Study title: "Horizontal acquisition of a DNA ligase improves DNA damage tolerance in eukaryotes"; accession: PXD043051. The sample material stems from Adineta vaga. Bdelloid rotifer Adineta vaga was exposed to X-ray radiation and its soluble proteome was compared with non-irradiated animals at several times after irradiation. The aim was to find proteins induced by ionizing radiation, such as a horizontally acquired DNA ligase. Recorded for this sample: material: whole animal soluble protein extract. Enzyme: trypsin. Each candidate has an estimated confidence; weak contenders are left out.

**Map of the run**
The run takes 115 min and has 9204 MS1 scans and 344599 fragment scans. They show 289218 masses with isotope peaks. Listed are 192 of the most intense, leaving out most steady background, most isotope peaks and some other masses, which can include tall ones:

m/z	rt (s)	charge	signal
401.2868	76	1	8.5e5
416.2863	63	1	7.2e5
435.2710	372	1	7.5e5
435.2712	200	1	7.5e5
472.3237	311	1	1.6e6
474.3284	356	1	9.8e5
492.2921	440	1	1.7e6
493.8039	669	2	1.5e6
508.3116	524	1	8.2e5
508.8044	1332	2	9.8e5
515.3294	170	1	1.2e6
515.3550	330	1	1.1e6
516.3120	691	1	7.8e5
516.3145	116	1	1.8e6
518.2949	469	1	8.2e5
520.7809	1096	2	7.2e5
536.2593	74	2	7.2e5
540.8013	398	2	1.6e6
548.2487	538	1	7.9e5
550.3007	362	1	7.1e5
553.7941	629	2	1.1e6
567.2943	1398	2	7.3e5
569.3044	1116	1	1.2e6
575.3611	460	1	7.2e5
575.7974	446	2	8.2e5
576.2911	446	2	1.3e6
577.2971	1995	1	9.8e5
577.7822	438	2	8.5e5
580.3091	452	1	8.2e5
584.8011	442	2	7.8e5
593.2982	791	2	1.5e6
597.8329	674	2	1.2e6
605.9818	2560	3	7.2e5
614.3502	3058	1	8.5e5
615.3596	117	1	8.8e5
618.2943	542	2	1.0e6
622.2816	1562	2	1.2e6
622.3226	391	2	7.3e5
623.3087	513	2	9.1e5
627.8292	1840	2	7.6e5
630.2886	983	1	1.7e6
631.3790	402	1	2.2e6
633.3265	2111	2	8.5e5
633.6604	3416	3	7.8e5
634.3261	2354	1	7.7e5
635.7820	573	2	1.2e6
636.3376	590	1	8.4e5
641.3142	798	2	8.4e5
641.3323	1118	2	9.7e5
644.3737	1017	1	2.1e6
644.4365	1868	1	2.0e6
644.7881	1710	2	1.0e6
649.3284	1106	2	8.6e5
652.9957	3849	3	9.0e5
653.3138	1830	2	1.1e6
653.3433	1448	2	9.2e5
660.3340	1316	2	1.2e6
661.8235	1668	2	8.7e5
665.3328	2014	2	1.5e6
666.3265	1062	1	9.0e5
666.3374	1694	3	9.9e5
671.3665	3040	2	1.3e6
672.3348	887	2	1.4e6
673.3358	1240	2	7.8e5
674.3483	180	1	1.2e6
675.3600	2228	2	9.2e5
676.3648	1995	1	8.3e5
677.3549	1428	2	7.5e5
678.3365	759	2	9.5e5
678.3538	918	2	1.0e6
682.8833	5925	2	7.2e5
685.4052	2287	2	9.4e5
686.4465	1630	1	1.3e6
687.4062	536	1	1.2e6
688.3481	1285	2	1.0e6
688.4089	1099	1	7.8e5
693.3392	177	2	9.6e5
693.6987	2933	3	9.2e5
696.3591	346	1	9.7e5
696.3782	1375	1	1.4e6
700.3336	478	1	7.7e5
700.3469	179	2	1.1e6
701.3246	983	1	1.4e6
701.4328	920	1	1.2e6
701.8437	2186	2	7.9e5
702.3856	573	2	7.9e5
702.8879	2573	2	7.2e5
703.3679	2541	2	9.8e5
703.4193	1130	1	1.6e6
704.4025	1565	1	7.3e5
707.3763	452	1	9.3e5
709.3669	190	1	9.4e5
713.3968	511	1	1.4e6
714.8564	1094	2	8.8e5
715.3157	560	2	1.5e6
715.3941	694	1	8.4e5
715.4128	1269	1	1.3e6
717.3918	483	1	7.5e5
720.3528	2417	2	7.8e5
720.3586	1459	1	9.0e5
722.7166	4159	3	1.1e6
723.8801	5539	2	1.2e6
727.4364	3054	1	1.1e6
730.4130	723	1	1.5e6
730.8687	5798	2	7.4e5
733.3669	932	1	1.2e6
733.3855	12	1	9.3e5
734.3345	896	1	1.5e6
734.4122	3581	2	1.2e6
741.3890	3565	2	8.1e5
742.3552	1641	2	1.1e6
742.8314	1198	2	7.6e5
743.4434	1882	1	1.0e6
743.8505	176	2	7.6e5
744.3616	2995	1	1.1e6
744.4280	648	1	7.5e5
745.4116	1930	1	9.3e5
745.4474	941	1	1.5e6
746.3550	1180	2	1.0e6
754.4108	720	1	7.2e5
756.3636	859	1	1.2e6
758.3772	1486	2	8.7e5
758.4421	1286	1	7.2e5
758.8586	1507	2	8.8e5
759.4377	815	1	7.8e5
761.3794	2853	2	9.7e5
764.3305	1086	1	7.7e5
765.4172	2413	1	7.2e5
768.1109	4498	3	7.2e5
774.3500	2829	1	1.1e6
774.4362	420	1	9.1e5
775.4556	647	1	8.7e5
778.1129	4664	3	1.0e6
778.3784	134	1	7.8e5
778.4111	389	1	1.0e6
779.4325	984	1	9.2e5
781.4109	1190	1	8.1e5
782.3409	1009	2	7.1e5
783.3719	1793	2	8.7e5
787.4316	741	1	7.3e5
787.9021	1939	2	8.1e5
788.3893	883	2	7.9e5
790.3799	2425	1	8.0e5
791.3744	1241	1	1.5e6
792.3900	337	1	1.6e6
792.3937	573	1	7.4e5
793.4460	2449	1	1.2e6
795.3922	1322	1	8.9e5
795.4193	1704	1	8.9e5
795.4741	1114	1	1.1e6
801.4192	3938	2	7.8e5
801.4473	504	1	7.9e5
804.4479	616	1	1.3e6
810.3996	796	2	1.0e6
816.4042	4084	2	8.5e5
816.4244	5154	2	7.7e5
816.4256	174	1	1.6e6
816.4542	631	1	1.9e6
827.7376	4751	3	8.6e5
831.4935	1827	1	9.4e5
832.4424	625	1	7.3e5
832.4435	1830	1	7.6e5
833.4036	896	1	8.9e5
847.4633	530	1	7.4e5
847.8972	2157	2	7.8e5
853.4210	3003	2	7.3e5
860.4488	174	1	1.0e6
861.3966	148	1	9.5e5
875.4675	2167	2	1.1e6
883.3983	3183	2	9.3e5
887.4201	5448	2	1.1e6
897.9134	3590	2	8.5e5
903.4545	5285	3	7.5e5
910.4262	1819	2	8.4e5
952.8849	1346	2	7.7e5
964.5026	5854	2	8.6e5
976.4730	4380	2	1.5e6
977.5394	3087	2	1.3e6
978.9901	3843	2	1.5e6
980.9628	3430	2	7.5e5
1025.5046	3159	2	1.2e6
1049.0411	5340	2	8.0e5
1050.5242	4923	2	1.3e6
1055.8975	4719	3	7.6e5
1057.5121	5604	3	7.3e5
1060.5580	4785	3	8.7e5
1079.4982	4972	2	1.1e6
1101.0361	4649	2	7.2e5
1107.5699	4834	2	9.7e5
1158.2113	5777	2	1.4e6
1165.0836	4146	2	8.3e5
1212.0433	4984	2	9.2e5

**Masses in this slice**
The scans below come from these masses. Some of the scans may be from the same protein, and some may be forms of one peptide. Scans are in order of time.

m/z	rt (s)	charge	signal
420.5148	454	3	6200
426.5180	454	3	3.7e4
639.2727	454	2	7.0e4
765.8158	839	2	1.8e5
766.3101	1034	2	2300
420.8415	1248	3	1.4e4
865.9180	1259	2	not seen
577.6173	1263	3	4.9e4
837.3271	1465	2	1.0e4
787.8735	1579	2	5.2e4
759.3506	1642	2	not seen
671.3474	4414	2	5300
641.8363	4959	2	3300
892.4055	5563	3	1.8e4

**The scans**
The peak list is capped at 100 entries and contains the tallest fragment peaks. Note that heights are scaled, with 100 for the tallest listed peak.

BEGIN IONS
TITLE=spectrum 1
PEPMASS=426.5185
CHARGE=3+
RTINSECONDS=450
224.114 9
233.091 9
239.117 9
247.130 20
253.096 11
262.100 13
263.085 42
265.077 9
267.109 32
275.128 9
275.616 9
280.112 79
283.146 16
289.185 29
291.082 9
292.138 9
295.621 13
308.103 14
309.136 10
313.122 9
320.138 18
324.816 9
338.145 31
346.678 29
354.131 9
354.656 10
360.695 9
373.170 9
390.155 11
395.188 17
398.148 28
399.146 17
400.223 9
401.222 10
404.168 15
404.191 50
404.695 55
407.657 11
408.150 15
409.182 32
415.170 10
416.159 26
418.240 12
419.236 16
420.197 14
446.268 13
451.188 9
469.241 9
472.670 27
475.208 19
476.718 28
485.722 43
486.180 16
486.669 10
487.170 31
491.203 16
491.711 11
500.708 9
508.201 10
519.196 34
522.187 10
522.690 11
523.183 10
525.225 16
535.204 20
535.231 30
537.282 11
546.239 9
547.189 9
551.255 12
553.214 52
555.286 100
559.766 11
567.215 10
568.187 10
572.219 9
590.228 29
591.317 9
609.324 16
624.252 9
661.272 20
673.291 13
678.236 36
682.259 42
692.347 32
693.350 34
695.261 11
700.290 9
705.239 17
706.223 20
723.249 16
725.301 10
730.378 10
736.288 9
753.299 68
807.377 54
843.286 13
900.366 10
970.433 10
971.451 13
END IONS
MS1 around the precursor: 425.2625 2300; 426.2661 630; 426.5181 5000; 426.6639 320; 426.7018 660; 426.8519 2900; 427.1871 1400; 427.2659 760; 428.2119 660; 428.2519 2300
Candidate: C(+57.02)FYDHHEAAK - confident
From: RING-type E3 ubiquitin transferase (EDS130_LOCUS26807, A0A813SBJ9, Adineta ricciae)
Interpreted peaks: a2+ (280.112); y3+ (289.185); b2+ (308.103); int(HEA) (338.145); y6++ (346.678); y9+++ (373.170); y7-H2O++ (395.188); y4-H2O+ (400.223); int(HHE) (404.168); y7++ (404.191); int(HEAA) (409.182); y8-H2O++ (476.718); y8++ (485.722); b7-H2O++ (486.180); int(DHHE) (519.196); y5-H2O+ (537.282); int(YDHH) (553.214); y5+ (555.286); b4-H2O+ (568.187); y6+ (692.347); a5+ (695.261); b5-H2O+ (705.239); b5+ (723.249); y7+ (807.377); y8+ (970.433)

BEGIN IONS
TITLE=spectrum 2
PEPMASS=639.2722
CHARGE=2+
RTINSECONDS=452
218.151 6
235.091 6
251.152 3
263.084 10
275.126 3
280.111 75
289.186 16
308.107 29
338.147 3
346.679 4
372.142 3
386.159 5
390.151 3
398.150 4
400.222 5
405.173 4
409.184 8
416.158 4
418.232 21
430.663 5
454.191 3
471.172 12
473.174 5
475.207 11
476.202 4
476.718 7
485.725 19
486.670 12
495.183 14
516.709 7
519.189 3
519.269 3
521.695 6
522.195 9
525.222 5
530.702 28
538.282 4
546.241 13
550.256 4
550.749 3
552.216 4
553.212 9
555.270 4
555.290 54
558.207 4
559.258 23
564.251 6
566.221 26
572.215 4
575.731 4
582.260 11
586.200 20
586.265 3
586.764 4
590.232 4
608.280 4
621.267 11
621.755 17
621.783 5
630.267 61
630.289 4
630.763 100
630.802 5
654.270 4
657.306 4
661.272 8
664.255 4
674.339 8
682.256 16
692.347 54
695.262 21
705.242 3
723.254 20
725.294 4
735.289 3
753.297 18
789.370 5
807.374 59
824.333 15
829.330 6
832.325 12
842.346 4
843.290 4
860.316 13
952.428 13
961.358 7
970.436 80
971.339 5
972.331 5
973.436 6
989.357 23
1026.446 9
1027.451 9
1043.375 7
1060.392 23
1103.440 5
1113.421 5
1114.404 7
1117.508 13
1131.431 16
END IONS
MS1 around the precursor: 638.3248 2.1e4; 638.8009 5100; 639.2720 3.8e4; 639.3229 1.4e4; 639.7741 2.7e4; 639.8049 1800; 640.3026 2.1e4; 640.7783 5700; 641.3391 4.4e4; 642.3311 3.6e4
Same neutral mass as scan 1, in a different charge state and at about the same time. Recurring here: that scan's b5+, y3+, y5+, y6+, y6++, y7+, y8+ and y8++.
Candidate: C(+57.02)FYDHHEAAK - confident
From: RING-type E3 ubiquitin transferase (EDS130_LOCUS26807, A0A813SBJ9, Adineta ricciae)
Interpreted peaks: y2+ (218.151); int(HH) (275.126); a2+ (280.111); y3+ (289.186); b2+ (308.107); int(HEA) (338.147); y6++ (346.679); int(DHH) (390.151); y4-H2O+ (400.222); int(HEAA) (409.184); int(YDH) (416.158); y4+ (418.232); b6++ (430.663); b3+ (471.172); int(HHEA) (475.207); y8-H2O++ (476.718); y8++ (485.725); b7++ (495.183); b8-H2O++ (521.695); b8++ (530.702); y9-H2O++ (550.256); y9-NH3++ (550.749); int(YDHH) (553.212); y5+ (555.290); y9++ (559.258); b9++ (566.221); b4+ (586.200); p-H2O++ (630.267); p-NH3++ (630.763); y6-H2O+ (674.339); y6+ (692.347); a5+ (695.262); b5-H2O+ (705.242); b5+ (723.254); y7-H2O+ (789.370); y7+ (807.374); a6+ (832.325); b6+ (860.316); y8-H2O+ (952.428); a7+ (961.358); y8+ (970.436); b7-H2O+ (971.339); b7+ (989.357); b8+ (1060.392); a9+ (1103.440); b9-H2O+ (1113.421); y9+ (1117.508); b9+ (1131.431)

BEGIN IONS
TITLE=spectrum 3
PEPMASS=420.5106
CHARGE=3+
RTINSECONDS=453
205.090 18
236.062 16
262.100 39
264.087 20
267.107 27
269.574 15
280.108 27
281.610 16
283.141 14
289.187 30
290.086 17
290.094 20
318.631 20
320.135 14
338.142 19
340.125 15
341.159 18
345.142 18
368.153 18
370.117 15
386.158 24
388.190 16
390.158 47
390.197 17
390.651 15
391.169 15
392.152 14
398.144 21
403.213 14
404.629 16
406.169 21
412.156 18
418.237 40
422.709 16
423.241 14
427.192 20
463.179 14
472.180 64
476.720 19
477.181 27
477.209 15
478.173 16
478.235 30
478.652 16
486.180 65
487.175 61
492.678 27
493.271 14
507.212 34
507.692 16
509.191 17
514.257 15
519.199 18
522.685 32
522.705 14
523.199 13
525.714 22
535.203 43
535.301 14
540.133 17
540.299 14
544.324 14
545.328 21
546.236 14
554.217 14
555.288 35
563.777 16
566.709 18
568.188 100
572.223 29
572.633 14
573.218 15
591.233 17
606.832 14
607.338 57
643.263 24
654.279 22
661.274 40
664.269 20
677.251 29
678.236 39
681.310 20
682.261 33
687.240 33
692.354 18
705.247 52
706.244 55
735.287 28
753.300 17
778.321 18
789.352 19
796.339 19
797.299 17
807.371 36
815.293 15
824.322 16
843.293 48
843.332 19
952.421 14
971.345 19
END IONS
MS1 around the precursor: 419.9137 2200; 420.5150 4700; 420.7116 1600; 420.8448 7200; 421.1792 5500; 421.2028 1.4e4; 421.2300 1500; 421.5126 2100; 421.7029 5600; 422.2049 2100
Compared with scan 2, the neutral mass is about 18.02 Da lighter. Shared peaks include that scan's y3+, y4+, y5+ and y6+. Moved by the same mass, divided by the ion's charge: scan 2's b4+ to 568.188, b5+ to 705.247, b7+ to 971.345, b7++ to 486.180, y7+ to 789.352.
Candidate: C(+57.02)FYD(-18.01)HHEAAK - leaning
From: RING-type E3 ubiquitin transferase (EDS130_LOCUS26807, A0A813SBJ9, Adineta ricciae), if the peptide is right
Interpreted peaks: a2+ (280.108); y3+ (289.187); b2-H2O+ (290.094); int(YD(-18.01)H) (398.144); y4+ (418.237); y8++ (476.720); b7-H2O++ (477.181); b7++ (486.180); int(YD(-18.01)HH) (535.203); y5+ (555.288); b4+ (568.188); a5+ (677.251); b5-H2O+ (687.240); y6+ (692.354); b5+ (705.247); y7+ (789.352); y8+ (952.421); b7+ (971.345)

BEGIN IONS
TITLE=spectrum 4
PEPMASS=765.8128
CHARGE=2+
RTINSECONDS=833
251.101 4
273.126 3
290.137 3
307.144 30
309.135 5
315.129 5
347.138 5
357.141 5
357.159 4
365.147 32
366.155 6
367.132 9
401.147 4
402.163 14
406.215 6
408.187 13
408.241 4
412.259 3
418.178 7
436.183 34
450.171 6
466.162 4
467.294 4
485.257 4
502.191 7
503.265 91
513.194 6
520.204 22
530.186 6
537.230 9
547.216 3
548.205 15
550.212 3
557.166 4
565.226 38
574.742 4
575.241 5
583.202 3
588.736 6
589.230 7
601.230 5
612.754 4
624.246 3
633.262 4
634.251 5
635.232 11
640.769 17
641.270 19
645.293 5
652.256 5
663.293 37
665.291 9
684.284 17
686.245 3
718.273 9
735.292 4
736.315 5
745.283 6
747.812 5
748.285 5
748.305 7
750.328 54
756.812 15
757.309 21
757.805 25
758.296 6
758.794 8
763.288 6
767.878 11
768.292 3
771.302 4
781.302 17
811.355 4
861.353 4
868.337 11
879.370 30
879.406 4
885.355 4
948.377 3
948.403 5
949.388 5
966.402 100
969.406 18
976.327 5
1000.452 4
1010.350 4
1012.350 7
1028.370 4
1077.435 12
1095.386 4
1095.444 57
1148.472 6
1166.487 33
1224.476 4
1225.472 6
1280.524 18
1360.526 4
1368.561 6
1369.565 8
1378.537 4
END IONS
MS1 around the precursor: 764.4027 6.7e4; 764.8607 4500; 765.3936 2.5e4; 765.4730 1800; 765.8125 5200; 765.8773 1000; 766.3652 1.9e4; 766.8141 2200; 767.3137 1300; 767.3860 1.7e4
Candidate: YSNAESESC(+57.02)PVC(+57.02)K - confident
From: RING-type E3 ubiquitin transferase (EDS130_LOCUS26807, A0A813SBJ9, Adineta ricciae)
Interpreted peaks: b2+ (251.101); y2+ (307.144); int(NAE) (315.129); b3-H2O+ (347.138); int(C(+57.02)PV) (357.159); b3+ (365.147); int(SNAE) (402.163); y3+ (406.215); a4+ (408.187); b4-H2O+ (418.178); b4+ (436.183); y4-H2O+ (485.257); y4+ (503.265); a5+ (537.230); b5-H2O+ (547.216); b5-NH3+ (548.205); b5+ (565.226); y10-H2O++ (574.742); y10-H2O++ iso1 (575.241); b6-H2O+ (634.251); b6-NH3+ (635.232); y11++ (640.769); y11++ iso1 (641.270); b6+ (652.256); y5+ (663.293); y12++ (684.284); y6+ (750.328); p-H2O++ (756.812); p-NH3++ (757.309); p-NH3++ iso1 (757.805); b7-H2O+ (763.288); b7+ (781.302); y7-H2O+ (861.353); b8+ (868.337); y7+ (879.370); y8-H2O+ (948.403); y8-NH3+ (949.388); y8+ (966.402); b9-H2O+ (1010.350); b9+ (1028.370); y9-H2O+ (1077.435); y9+ (1095.444); y10-H2O+ (1148.472); y10+ (1166.487); b11+ (1224.476); y11+ (1280.524)

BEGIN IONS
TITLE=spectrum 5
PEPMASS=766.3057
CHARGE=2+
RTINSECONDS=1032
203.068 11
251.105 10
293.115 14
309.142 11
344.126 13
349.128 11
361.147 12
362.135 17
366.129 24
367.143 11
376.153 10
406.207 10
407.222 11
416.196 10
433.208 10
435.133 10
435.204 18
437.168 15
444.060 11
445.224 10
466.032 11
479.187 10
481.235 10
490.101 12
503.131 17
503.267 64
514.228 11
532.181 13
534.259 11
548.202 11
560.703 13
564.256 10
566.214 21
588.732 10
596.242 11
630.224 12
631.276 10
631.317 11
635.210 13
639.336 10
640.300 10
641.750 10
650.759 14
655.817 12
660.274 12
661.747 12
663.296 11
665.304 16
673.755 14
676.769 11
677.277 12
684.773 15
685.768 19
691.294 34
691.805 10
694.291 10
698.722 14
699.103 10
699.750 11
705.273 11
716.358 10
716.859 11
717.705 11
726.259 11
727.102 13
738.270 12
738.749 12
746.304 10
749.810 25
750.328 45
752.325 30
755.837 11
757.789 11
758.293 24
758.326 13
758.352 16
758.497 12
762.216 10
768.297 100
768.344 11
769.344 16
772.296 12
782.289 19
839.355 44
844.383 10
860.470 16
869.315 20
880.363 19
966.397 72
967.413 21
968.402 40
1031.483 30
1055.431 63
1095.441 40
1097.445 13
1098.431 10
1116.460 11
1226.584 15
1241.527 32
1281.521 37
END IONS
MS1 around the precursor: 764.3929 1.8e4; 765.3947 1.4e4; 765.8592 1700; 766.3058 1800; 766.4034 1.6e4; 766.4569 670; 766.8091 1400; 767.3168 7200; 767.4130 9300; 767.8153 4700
Compared with scan 4, this peptide measures about 0.99 Da heavier. The peaks in common include scan 4's b2+, y3+, y4+, y5+, y6+, y8+ and y9+. Shifted by that mass: scan 4's b3+ to 366.129, b4+ to 437.168, b5+ to 566.214, b7+ to 782.289, b8+ to 869.315.
Candidate: YSN(+0.98)AESESC(+57.02)PVC(+57.02)K - confident
From: RING-type E3 ubiquitin transferase (EDS130_LOCUS26807, A0A813SBJ9, Adineta ricciae)
Interpreted peaks: b2+ (251.105); b3+ (366.129); y3+ (406.207); b4+ (437.168); y4+ (503.267); b5-H2O+ (548.202); b5+ (566.214); y5+ (663.296); y12++ (684.773); y6+ (750.328); p-NH3++ (757.789); b7+ (782.289); b8+ (869.315); y8+ (966.397); y9+ (1095.441); y11+ (1281.521)

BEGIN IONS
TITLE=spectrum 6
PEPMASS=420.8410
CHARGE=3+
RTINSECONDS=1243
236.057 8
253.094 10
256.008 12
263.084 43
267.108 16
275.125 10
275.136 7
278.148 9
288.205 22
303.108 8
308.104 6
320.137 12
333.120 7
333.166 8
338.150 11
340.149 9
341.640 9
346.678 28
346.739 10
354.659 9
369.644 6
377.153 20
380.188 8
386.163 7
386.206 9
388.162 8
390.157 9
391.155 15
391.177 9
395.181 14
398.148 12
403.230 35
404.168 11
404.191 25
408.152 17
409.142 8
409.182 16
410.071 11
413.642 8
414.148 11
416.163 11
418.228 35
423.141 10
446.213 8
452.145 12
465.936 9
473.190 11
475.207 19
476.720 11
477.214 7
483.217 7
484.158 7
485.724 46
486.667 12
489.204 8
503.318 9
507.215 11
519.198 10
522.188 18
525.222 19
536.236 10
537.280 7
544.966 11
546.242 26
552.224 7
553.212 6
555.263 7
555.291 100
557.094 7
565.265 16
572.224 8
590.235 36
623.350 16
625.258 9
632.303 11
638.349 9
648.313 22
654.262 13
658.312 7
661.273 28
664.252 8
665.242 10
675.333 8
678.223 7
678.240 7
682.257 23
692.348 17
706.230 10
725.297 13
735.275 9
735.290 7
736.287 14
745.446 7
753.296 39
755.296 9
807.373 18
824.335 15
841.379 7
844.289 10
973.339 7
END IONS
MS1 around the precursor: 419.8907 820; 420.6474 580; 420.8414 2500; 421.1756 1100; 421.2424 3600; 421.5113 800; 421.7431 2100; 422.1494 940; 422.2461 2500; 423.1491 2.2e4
Against scan 2, the neutral mass is about 17.03 Da lighter. The peaks in common include scan 2's y4+, y5+, y6+, y6++, y7+ and y8++. Shifted by that mass, divided by the ion's charge: scan 2's b5+ to 706.230, b7++ to 486.667, b8++ to 522.188.
Candidate: C(+39.99)FYDHHEAAK - leaning
From: RING-type E3 ubiquitin transferase (EDS130_LOCUS26807, A0A813SBJ9, Adineta ricciae), if the peptide is right
Interpreted peaks: a2+ (263.084); y5++ (278.148); y6++ (346.678); y7-H2O++ (395.181); int(HHE) (404.168); y7++ (404.191); int(HEAA) (409.182); y4+ (418.228); int(HHEA) (475.207); y8-H2O++ (476.720); y8-NH3++ (477.214); y8++ (485.724); b7++ (486.667); int(DHHE) (519.198); b8++ (522.188); y5-H2O+ (537.280); int(YDHH) (553.212); y5+ (555.291); a5+ (678.240); y6+ (692.348); b5+ (706.230); y7+ (807.373)

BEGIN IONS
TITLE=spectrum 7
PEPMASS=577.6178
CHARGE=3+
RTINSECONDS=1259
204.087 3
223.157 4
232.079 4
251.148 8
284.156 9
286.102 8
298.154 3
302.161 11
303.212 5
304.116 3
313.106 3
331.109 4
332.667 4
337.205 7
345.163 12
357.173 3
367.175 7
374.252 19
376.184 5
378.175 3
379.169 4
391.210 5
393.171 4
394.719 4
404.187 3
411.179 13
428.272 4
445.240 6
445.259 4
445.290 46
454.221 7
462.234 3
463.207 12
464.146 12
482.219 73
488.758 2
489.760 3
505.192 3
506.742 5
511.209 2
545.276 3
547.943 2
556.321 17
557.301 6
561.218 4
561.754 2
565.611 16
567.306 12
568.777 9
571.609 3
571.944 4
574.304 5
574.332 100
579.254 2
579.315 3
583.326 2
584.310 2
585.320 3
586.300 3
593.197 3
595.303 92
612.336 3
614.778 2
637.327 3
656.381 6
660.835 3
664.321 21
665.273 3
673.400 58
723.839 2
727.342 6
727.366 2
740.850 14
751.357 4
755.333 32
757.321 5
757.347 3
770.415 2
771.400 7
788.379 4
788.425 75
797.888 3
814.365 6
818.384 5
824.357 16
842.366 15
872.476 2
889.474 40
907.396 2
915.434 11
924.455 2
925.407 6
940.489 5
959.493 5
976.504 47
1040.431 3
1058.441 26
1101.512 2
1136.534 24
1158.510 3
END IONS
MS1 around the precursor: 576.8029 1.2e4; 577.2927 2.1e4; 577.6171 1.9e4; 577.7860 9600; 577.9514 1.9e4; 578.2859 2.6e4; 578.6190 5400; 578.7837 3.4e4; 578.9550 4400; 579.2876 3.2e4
Candidate: HIC(+57.02)AIC(+57.02)STDVEAAKR - confident
From: RING-type E3 ubiquitin transferase (EDS130_LOCUS26807, A0A813SBJ9, Adineta ricciae)
Interpreted peaks: a2+ (223.157); b2+ (251.148); int(STD-H2O) (286.102); b5++ (298.154); y2+ (303.212); int(STD) (304.116); y6++ (337.205); y3+ (374.252); b6++ (378.175); b3-H2O+ (393.171); y7++ (394.719); b3+ (411.179); y8++ (445.240); y4+ (445.290); a4+ (454.221); b8-H2O++ (463.207); int(C(+57.02)STD) (464.146); b4+ (482.219); y9++ (488.758); int(C(+57.02)AIC(+57.02)) (505.192); y5-H2O+ (556.321); y5-NH3+ (557.301); a5+ (567.306); y10++ (568.777); p-H2O+++ (571.609); p-NH3+++ (571.944); y5+ (574.332); b10++ (579.254); b5+ (595.303); y6-NH3+ (656.381); y12++ (660.835); y6+ (673.400); a6+ (727.342); y13++ (740.850); b6+ (755.333); y7-H2O+ (770.415); y7-NH3+ (771.400); y14-H2O++ (788.379); y7+ (788.425); a7+ (814.365); b7-H2O+ (824.357); b7+ (842.366); y8+ (889.474); b8-H2O+ (925.407); y9-NH3+ (959.493); y9+ (976.504); b9-H2O+ (1040.431); b9+ (1058.441); y10+ (1136.534)

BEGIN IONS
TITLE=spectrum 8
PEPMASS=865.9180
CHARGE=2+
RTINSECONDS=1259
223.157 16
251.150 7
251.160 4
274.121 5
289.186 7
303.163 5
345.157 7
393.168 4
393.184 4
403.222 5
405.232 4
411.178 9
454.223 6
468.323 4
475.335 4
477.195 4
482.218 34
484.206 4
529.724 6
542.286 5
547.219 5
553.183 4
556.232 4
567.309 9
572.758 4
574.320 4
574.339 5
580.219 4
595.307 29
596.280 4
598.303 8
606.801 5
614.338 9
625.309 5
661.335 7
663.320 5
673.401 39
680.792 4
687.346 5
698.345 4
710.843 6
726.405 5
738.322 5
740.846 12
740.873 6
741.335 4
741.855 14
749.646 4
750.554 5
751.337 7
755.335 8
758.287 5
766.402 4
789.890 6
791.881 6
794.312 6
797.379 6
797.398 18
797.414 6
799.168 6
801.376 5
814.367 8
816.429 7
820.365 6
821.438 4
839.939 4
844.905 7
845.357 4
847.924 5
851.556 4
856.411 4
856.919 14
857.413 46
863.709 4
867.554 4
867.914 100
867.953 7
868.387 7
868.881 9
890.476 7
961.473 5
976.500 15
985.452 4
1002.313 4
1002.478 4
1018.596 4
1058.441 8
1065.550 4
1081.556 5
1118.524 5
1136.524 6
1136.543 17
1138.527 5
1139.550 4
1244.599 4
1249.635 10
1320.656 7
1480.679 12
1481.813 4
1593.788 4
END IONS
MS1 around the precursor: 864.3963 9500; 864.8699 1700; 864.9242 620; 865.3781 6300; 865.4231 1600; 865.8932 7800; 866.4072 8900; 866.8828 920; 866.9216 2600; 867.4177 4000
The same neutral mass as scan 7, at another charge and at about the same time. Recurring here: that scan's b5+, b6+, b9+, y5+, y6+, y9+, y10+ and y13++.
Candidate: HIC(+57.02)AIC(+57.02)STDVEAAKR - confident
From: RING-type E3 ubiquitin transferase (EDS130_LOCUS26807, A0A813SBJ9, Adineta ricciae)
Interpreted peaks: a2+ (223.157); b2+ (251.150); int(IC(+57.02)A) (345.157); b3-H2O+ (393.168); b3+ (411.178); a4+ (454.223); b4+ (482.218); b9++ (529.724); a5+ (567.309); y5+ (574.339); b5+ (595.307); y11++ (625.309); y6+ (673.401); y13++ (740.846); b6+ (755.335); y14++ (797.398); p-H2O++ (856.919); p-NH3++ (857.413); y9+ (976.500); b9+ (1058.441); y10-H2O+ (1118.524); y10+ (1136.543); y11+ (1249.635); y12+ (1320.656); y13+ (1480.679); y14+ (1593.788)

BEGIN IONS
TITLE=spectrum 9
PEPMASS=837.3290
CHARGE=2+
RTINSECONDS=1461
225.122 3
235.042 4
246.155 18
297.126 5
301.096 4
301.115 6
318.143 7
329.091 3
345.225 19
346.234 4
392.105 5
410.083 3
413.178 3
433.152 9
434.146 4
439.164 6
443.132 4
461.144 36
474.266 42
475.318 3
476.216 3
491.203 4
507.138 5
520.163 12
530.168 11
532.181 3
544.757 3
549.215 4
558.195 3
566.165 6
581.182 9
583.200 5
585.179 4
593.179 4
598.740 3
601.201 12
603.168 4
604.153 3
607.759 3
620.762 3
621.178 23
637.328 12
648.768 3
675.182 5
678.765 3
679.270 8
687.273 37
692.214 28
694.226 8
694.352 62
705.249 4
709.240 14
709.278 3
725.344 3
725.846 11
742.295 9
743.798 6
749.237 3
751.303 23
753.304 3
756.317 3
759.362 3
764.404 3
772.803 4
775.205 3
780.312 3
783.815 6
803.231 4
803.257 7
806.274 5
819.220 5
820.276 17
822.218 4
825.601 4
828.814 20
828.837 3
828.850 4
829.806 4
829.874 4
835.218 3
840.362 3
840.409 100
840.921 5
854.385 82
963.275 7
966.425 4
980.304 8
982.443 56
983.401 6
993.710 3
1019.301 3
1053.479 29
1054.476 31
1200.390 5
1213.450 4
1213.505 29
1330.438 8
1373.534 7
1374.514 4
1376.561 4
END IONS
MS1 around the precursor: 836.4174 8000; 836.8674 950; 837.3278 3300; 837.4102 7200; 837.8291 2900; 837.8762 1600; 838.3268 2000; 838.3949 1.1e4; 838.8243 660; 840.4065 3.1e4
Candidate: DGQC(+57.02)C(+57.02)AQC(+57.02)GYEVAR - confident
From: VWFC domain-containing protein (XAT740_LOCUS36487, A0A815P4H7, Adineta ricciae)
Interpreted peaks: y2+ (246.155); b3+ (301.115); y3+ (345.225); int(C(+57.02)C(+57.02)A) (392.105); a4+ (433.152); b4-H2O+ (443.132); b4+ (461.144); y4+ (474.266); int(QC(+57.02)C(+57.02)A) (520.163); a5+ (593.179); y10-NH3++ (598.740); b5-H2O+ (603.168); b5-NH3+ (604.153); b5+ (621.178); y5+ (637.328); b6-NH3+ (675.182); y11-NH3++ (678.765); y11++ (687.273); b6+ (692.214); y6+ (694.352); y12-H2O++ (742.295); y12++ (751.303); b7-NH3+ (803.257); b7+ (820.276); p-NH3++ (828.814); y7+ (854.385); b8-NH3+ (963.275); b8+ (980.304); y8+ (982.443); b9-H2O+ (1019.301); y9+ (1053.479); y9+ iso1 (1054.476); b10+ (1200.390); y10+ (1213.505); y11+ (1373.534)

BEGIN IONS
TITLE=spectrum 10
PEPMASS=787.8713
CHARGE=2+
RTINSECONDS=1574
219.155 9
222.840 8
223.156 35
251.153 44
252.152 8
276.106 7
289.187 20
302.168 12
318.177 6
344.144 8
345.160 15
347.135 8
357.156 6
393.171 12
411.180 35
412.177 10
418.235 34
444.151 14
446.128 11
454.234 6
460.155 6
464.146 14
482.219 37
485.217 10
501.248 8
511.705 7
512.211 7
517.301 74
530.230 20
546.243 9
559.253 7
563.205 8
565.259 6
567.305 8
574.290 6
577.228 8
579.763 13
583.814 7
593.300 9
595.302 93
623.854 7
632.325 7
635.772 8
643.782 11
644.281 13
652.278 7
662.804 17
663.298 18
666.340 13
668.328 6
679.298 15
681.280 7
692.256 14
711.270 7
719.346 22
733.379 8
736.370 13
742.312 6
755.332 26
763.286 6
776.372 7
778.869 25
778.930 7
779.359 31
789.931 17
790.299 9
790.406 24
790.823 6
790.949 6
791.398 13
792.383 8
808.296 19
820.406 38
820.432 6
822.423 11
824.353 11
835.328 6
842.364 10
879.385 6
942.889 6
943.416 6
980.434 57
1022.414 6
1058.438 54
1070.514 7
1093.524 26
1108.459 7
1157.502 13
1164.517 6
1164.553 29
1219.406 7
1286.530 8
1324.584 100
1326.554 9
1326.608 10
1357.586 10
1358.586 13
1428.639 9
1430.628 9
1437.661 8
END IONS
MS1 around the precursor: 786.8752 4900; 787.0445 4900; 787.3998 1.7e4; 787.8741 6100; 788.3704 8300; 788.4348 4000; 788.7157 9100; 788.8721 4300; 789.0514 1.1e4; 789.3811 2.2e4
Relative to scan 8, this peptide measures about 156.09 Da lighter. Shared peaks include that scan's b2+, b3+, b4+, b5+, b6+ and b9+. Moved by the same mass: that scan's y5+ to 418.235 (y4+ here), y6+ to 517.301 (y5+ here), y9+ to 820.406 (y8+ here), y10+ to 980.434 (y9+ here), y11+ to 1093.524 (y10+ here).
Candidate: HIC(+57.02)AIC(+57.02)STDVEAAK - confident
From: RING-type E3 ubiquitin transferase (EDS130_LOCUS26807, A0A813SBJ9, Adineta ricciae)
Interpreted peaks: a2+ (223.156); b2+ (251.153); y3+ (289.187); int(DVE) (344.144); int(IC(+57.02)A) (345.160); b3-H2O+ (393.171); b3+ (411.180); y4+ (418.235); int(C(+57.02)STD) (464.146); b4+ (482.219); y5+ (517.301); a5+ (567.305); b5+ (595.302); y6+ (632.325); b11++ (643.782); b11++ iso1 (644.281); y12++ (662.804); b12++ (679.298); y13++ (719.346); y7+ (733.379); b6+ (755.332); p-H2O++ (778.869); p-NH3++ (779.359); y8+ (820.406); b7-H2O+ (824.353); b7+ (842.364); b8+ (943.416); y9+ (980.434); b9+ (1058.438); y10+ (1093.524); b10+ (1157.502); y11+ (1164.553); b11+ (1286.530); y12+ (1324.584); b12+ (1357.586); b12+ iso1 (1358.586); b13+ (1428.639); y13+ (1437.661)

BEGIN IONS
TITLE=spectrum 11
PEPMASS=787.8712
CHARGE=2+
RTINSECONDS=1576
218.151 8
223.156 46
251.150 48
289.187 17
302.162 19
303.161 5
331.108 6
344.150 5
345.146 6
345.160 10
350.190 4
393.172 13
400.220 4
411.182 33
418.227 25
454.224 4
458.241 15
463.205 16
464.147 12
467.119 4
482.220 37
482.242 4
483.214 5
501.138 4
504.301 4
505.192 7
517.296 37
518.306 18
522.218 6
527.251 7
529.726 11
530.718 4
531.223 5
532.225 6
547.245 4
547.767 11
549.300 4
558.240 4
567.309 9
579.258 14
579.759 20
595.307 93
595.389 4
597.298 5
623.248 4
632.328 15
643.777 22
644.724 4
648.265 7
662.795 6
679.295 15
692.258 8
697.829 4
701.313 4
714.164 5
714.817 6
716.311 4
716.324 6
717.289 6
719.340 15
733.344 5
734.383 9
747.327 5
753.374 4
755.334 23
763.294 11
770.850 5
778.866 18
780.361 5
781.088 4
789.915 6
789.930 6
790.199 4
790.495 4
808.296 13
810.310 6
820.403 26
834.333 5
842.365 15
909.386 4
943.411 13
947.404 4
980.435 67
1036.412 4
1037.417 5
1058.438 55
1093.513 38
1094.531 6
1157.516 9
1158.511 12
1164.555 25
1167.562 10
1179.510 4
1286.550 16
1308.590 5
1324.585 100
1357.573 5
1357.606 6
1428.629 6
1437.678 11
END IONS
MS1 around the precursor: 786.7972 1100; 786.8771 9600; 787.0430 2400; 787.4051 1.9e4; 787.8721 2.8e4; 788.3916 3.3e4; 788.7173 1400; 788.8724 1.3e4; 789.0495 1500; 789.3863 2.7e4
Same precursor as scan 10 and at about the same time. The peaks in common include that scan's y8+, y9+, y10+, y11+, y12+, y12++, y13+ and y13++.
Candidate: HIC(+57.02)AIC(+57.02)STDVEAAK - confident
From: RING-type E3 ubiquitin transferase (EDS130_LOCUS26807, A0A813SBJ9, Adineta ricciae)
Interpreted peaks: y2+ (218.151); a2+ (223.156); b2+ (251.150); y3+ (289.187); int(IC(+57.02)A) (345.160); b3-H2O+ (393.172); y4-H2O+ (400.220); b3+ (411.182); y4+ (418.227); a4+ (454.224); int(IC(+57.02)AI) (458.241); b8-H2O++ (463.205); int(C(+57.02)STD) (464.147); b4+ (482.220); int(C(+57.02)AIC(+57.02)) (505.192); y5+ (517.296); b9++ (529.726); a5+ (567.309); b10++ (579.258); b10++ iso1 (579.759); b5+ (595.307); y6+ (632.328); b11++ (643.777); y12++ (662.795); b12++ (679.295); b13++ (714.817); y13++ (719.340); b6+ (755.334); p-H2O++ (778.866); y8+ (820.403); b7+ (842.365); b8+ (943.411); y9+ (980.435); b9+ (1058.438); y10+ (1093.513); b10+ (1157.516); b10+ iso1 (1158.511); y11+ (1164.555); b11+ (1286.550); y12+ (1324.585); b12+ (1357.573); b13+ (1428.629); y13+ (1437.678)

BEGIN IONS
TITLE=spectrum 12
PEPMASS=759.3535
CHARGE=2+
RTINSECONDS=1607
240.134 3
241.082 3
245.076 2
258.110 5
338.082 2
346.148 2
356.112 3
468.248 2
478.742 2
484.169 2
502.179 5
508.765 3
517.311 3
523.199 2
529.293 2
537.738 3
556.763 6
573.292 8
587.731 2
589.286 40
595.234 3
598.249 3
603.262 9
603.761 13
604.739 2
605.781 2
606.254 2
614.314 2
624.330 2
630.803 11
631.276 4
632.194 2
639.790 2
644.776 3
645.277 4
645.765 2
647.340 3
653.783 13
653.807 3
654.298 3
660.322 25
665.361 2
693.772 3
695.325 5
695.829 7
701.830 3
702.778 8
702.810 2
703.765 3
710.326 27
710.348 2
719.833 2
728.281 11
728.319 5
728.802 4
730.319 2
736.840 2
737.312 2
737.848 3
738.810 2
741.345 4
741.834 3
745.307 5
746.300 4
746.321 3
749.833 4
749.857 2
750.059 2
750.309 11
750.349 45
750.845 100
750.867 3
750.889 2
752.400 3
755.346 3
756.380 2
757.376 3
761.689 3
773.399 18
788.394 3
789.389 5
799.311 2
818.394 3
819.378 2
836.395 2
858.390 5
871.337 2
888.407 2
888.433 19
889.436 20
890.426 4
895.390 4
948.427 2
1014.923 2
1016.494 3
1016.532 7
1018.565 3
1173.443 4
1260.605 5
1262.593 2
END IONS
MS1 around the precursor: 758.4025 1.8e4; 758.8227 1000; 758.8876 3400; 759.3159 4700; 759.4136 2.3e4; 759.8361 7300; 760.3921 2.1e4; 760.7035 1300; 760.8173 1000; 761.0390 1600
Candidate: QEDEKDLAGWNGR - confident
From: Synaptogyrin (BJG266_LOCUS45865, A0A815GD34, Adineta steineri)
Interpreted peaks: b2-NH3+ (241.082); int(ED) (245.076); b2+ (258.110); b3-NH3+ (356.112); b4-H2O+ (484.169); b4+ (502.179); y9++ (508.765); y10++ (573.292); y5+ (589.286); y11++ (630.803); y6+ (660.322); y12++ (695.325); y12++ iso1 (695.829); b6-NH3+ (728.281); b6+ (745.307); p-H2O++ (750.349); p-NH3++ (750.845); y7-NH3+ (756.380); y7+ (773.399); b7+ (858.390); y8+ (888.433); y8+ iso1 (889.436); y9+ (1016.532); y11+ (1260.605)

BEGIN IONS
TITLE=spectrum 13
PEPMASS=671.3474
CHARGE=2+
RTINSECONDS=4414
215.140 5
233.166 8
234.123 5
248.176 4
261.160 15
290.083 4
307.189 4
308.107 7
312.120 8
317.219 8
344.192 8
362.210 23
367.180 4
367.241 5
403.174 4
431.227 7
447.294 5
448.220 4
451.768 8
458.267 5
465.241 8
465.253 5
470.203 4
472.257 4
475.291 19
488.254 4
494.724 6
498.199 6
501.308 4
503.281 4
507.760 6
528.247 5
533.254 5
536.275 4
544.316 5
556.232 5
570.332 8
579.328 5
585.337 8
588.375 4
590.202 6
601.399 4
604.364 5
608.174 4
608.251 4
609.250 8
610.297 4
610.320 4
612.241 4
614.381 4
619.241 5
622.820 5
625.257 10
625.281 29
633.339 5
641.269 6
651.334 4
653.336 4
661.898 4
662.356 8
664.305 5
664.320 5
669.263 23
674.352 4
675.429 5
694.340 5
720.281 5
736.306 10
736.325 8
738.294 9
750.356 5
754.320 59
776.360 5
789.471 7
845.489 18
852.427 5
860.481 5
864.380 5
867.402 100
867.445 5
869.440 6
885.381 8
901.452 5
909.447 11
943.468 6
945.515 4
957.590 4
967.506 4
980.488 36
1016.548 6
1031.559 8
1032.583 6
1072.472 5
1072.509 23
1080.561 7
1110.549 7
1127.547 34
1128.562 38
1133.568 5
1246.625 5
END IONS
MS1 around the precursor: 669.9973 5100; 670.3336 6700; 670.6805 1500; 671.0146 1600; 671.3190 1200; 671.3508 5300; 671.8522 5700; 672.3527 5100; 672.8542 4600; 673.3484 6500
Candidate: TLFIIEC(+57.02)FNGK - confident
From: NAD(P)(+)--arginine ADP-ribosyltransferase (VCS650_LOCUS1973, A0A813Q910, Adineta steineri)
Interpreted peaks: b2+ (215.140); b3-H2O+ (344.192); b3+ (362.210); a4+ (447.294); y4-NH3+ (448.220); y4+ (465.241); b4+ (475.291); b5+ (588.375); y5-NH3+ (608.251); y5+ (625.281); y6-H2O+ (736.306); y6+ (754.320); y7+ (867.402); y8+ (980.488); y9+ (1127.547)

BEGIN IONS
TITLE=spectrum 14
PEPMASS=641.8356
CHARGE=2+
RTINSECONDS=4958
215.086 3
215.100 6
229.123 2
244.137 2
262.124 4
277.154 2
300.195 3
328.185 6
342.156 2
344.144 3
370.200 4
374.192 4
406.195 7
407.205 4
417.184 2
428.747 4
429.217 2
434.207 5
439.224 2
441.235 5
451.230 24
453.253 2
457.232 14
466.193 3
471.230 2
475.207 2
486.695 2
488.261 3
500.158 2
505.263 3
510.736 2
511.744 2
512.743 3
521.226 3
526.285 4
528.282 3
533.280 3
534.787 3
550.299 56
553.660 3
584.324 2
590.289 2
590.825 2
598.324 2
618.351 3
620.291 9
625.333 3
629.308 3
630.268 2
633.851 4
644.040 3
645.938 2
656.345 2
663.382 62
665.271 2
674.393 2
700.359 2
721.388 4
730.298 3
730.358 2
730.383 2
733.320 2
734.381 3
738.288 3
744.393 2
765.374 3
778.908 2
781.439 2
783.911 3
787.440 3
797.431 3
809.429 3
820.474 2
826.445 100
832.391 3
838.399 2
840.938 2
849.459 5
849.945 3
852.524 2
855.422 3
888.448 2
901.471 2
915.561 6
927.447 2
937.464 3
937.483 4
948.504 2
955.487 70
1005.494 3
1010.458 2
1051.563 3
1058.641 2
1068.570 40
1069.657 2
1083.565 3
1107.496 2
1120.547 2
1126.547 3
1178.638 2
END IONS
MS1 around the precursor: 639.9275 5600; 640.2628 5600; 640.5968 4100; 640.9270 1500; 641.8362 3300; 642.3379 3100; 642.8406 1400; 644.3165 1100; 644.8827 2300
Candidate: DVLEYIVFER - confident
From: Large ribosomal subunit protein mL45 (BJG266_LOCUS15051, A0A814T5Y4, Adineta steineri)
Interpreted peaks: b2+ (215.100); int(YI) (277.154); a3+ (300.195); b3+ (328.185); int(LEY) (406.195); y3-NH3+ (434.207); y3+ (451.230); b4+ (457.232); int(VLEY) (505.263); y8++ (534.787); y4+ (550.299); y9++ (584.324); b5+ (620.291); y5+ (663.382); y6+ (826.445); y7-H2O+ (937.483); y7+ (955.487); y8+ (1068.570)

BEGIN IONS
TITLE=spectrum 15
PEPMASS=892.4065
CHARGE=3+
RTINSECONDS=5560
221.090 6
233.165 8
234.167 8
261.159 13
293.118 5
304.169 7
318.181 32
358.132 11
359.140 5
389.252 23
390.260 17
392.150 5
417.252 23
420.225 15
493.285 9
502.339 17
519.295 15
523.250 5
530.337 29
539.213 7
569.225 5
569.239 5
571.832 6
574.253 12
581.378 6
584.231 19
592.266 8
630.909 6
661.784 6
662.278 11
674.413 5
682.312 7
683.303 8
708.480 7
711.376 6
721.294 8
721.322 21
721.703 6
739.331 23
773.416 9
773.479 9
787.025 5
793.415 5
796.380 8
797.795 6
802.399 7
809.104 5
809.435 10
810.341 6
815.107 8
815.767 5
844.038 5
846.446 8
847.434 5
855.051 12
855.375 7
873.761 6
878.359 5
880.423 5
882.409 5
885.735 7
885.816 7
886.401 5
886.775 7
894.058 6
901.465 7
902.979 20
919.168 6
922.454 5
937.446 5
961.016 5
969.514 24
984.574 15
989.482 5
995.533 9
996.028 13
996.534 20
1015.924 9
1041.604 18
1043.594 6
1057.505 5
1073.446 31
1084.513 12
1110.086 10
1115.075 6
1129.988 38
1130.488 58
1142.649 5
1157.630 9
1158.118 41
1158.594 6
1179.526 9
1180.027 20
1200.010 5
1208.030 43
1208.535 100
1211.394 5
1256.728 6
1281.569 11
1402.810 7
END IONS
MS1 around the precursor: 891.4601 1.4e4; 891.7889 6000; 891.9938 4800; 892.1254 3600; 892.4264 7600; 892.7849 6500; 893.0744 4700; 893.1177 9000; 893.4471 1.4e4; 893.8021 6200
Candidate: unassigned

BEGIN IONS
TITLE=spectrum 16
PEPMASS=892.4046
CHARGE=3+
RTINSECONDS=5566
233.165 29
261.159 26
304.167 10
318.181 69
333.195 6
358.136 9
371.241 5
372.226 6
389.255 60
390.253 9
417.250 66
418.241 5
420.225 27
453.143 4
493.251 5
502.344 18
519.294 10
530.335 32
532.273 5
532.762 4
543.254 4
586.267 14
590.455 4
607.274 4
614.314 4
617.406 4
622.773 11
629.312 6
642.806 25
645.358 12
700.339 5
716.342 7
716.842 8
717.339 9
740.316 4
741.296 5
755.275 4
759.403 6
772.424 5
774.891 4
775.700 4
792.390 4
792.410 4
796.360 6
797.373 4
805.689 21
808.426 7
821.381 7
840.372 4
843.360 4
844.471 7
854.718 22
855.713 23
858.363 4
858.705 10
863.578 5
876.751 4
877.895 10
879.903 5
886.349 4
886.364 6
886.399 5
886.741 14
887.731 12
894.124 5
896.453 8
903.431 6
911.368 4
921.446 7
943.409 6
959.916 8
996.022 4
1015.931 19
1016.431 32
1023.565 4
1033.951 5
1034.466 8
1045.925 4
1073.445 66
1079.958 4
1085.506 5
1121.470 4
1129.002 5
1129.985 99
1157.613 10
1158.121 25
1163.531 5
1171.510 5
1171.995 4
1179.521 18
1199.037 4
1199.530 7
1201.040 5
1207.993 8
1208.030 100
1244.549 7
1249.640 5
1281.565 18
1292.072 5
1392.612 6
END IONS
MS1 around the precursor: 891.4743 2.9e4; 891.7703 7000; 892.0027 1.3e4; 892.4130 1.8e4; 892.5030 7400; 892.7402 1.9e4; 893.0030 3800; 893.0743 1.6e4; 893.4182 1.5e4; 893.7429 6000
Candidate: unassigned

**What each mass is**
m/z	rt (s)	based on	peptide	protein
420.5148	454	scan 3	C(+57.02)FYD(-18.01)HHEAAK (uncertain)	RING-type E3 ubiquitin transferase (A0A813SBJ9), if the peptide is right
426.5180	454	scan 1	C(+57.02)FYDHHEAAK	RING-type E3 ubiquitin transferase (A0A813SBJ9)
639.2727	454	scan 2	C(+57.02)FYDHHEAAK	RING-type E3 ubiquitin transferase (A0A813SBJ9)
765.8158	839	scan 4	YSNAESESC(+57.02)PVC(+57.02)K	RING-type E3 ubiquitin transferase (A0A813SBJ9)
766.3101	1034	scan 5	YSN(+0.98)AESESC(+57.02)PVC(+57.02)K	RING-type E3 ubiquitin transferase (A0A813SBJ9)
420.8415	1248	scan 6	C(+39.99)FYDHHEAAK (uncertain)	RING-type E3 ubiquitin transferase (A0A813SBJ9), if the peptide is right
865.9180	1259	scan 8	HIC(+57.02)AIC(+57.02)STDVEAAKR	RING-type E3 ubiquitin transferase (A0A813SBJ9)
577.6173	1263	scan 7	HIC(+57.02)AIC(+57.02)STDVEAAKR	RING-type E3 ubiquitin transferase (A0A813SBJ9)
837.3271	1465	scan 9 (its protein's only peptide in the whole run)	DGQC(+57.02)C(+57.02)AQC(+57.02)GYEVAR	VWFC domain-containing protein (A0A815P4H7) (rests on one peptide)
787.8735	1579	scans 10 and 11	HIC(+57.02)AIC(+57.02)STDVEAAK	RING-type E3 ubiquitin transferase (A0A813SBJ9)
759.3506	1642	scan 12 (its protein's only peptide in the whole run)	QEDEKDLAGWNGR	Synaptogyrin (A0A815GD34) (rests on one peptide)
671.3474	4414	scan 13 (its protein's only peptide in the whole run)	TLFIIEC(+57.02)FNGK	NAD(P)(+)--arginine ADP-ribosyltransferase (A0A813Q910) (rests on one peptide)
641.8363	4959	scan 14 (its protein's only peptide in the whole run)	DVLEYIVFER	Large ribosomal subunit protein mL45 (A0A814T5Y4) (rests on one peptide)
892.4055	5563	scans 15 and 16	not assigned	-

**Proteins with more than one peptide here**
- Scans 1, 2, 4, 5, 7, 8, 10 and 11: 4 peptides of RING-type E3 ubiquitin transferase (EDS130_LOCUS26807, A0A813SBJ9, Adineta ricciae). These scans cover residues 113-127, 152-164 and 214-223 of its 282 residues. Scans 3 and 6 may belong here too.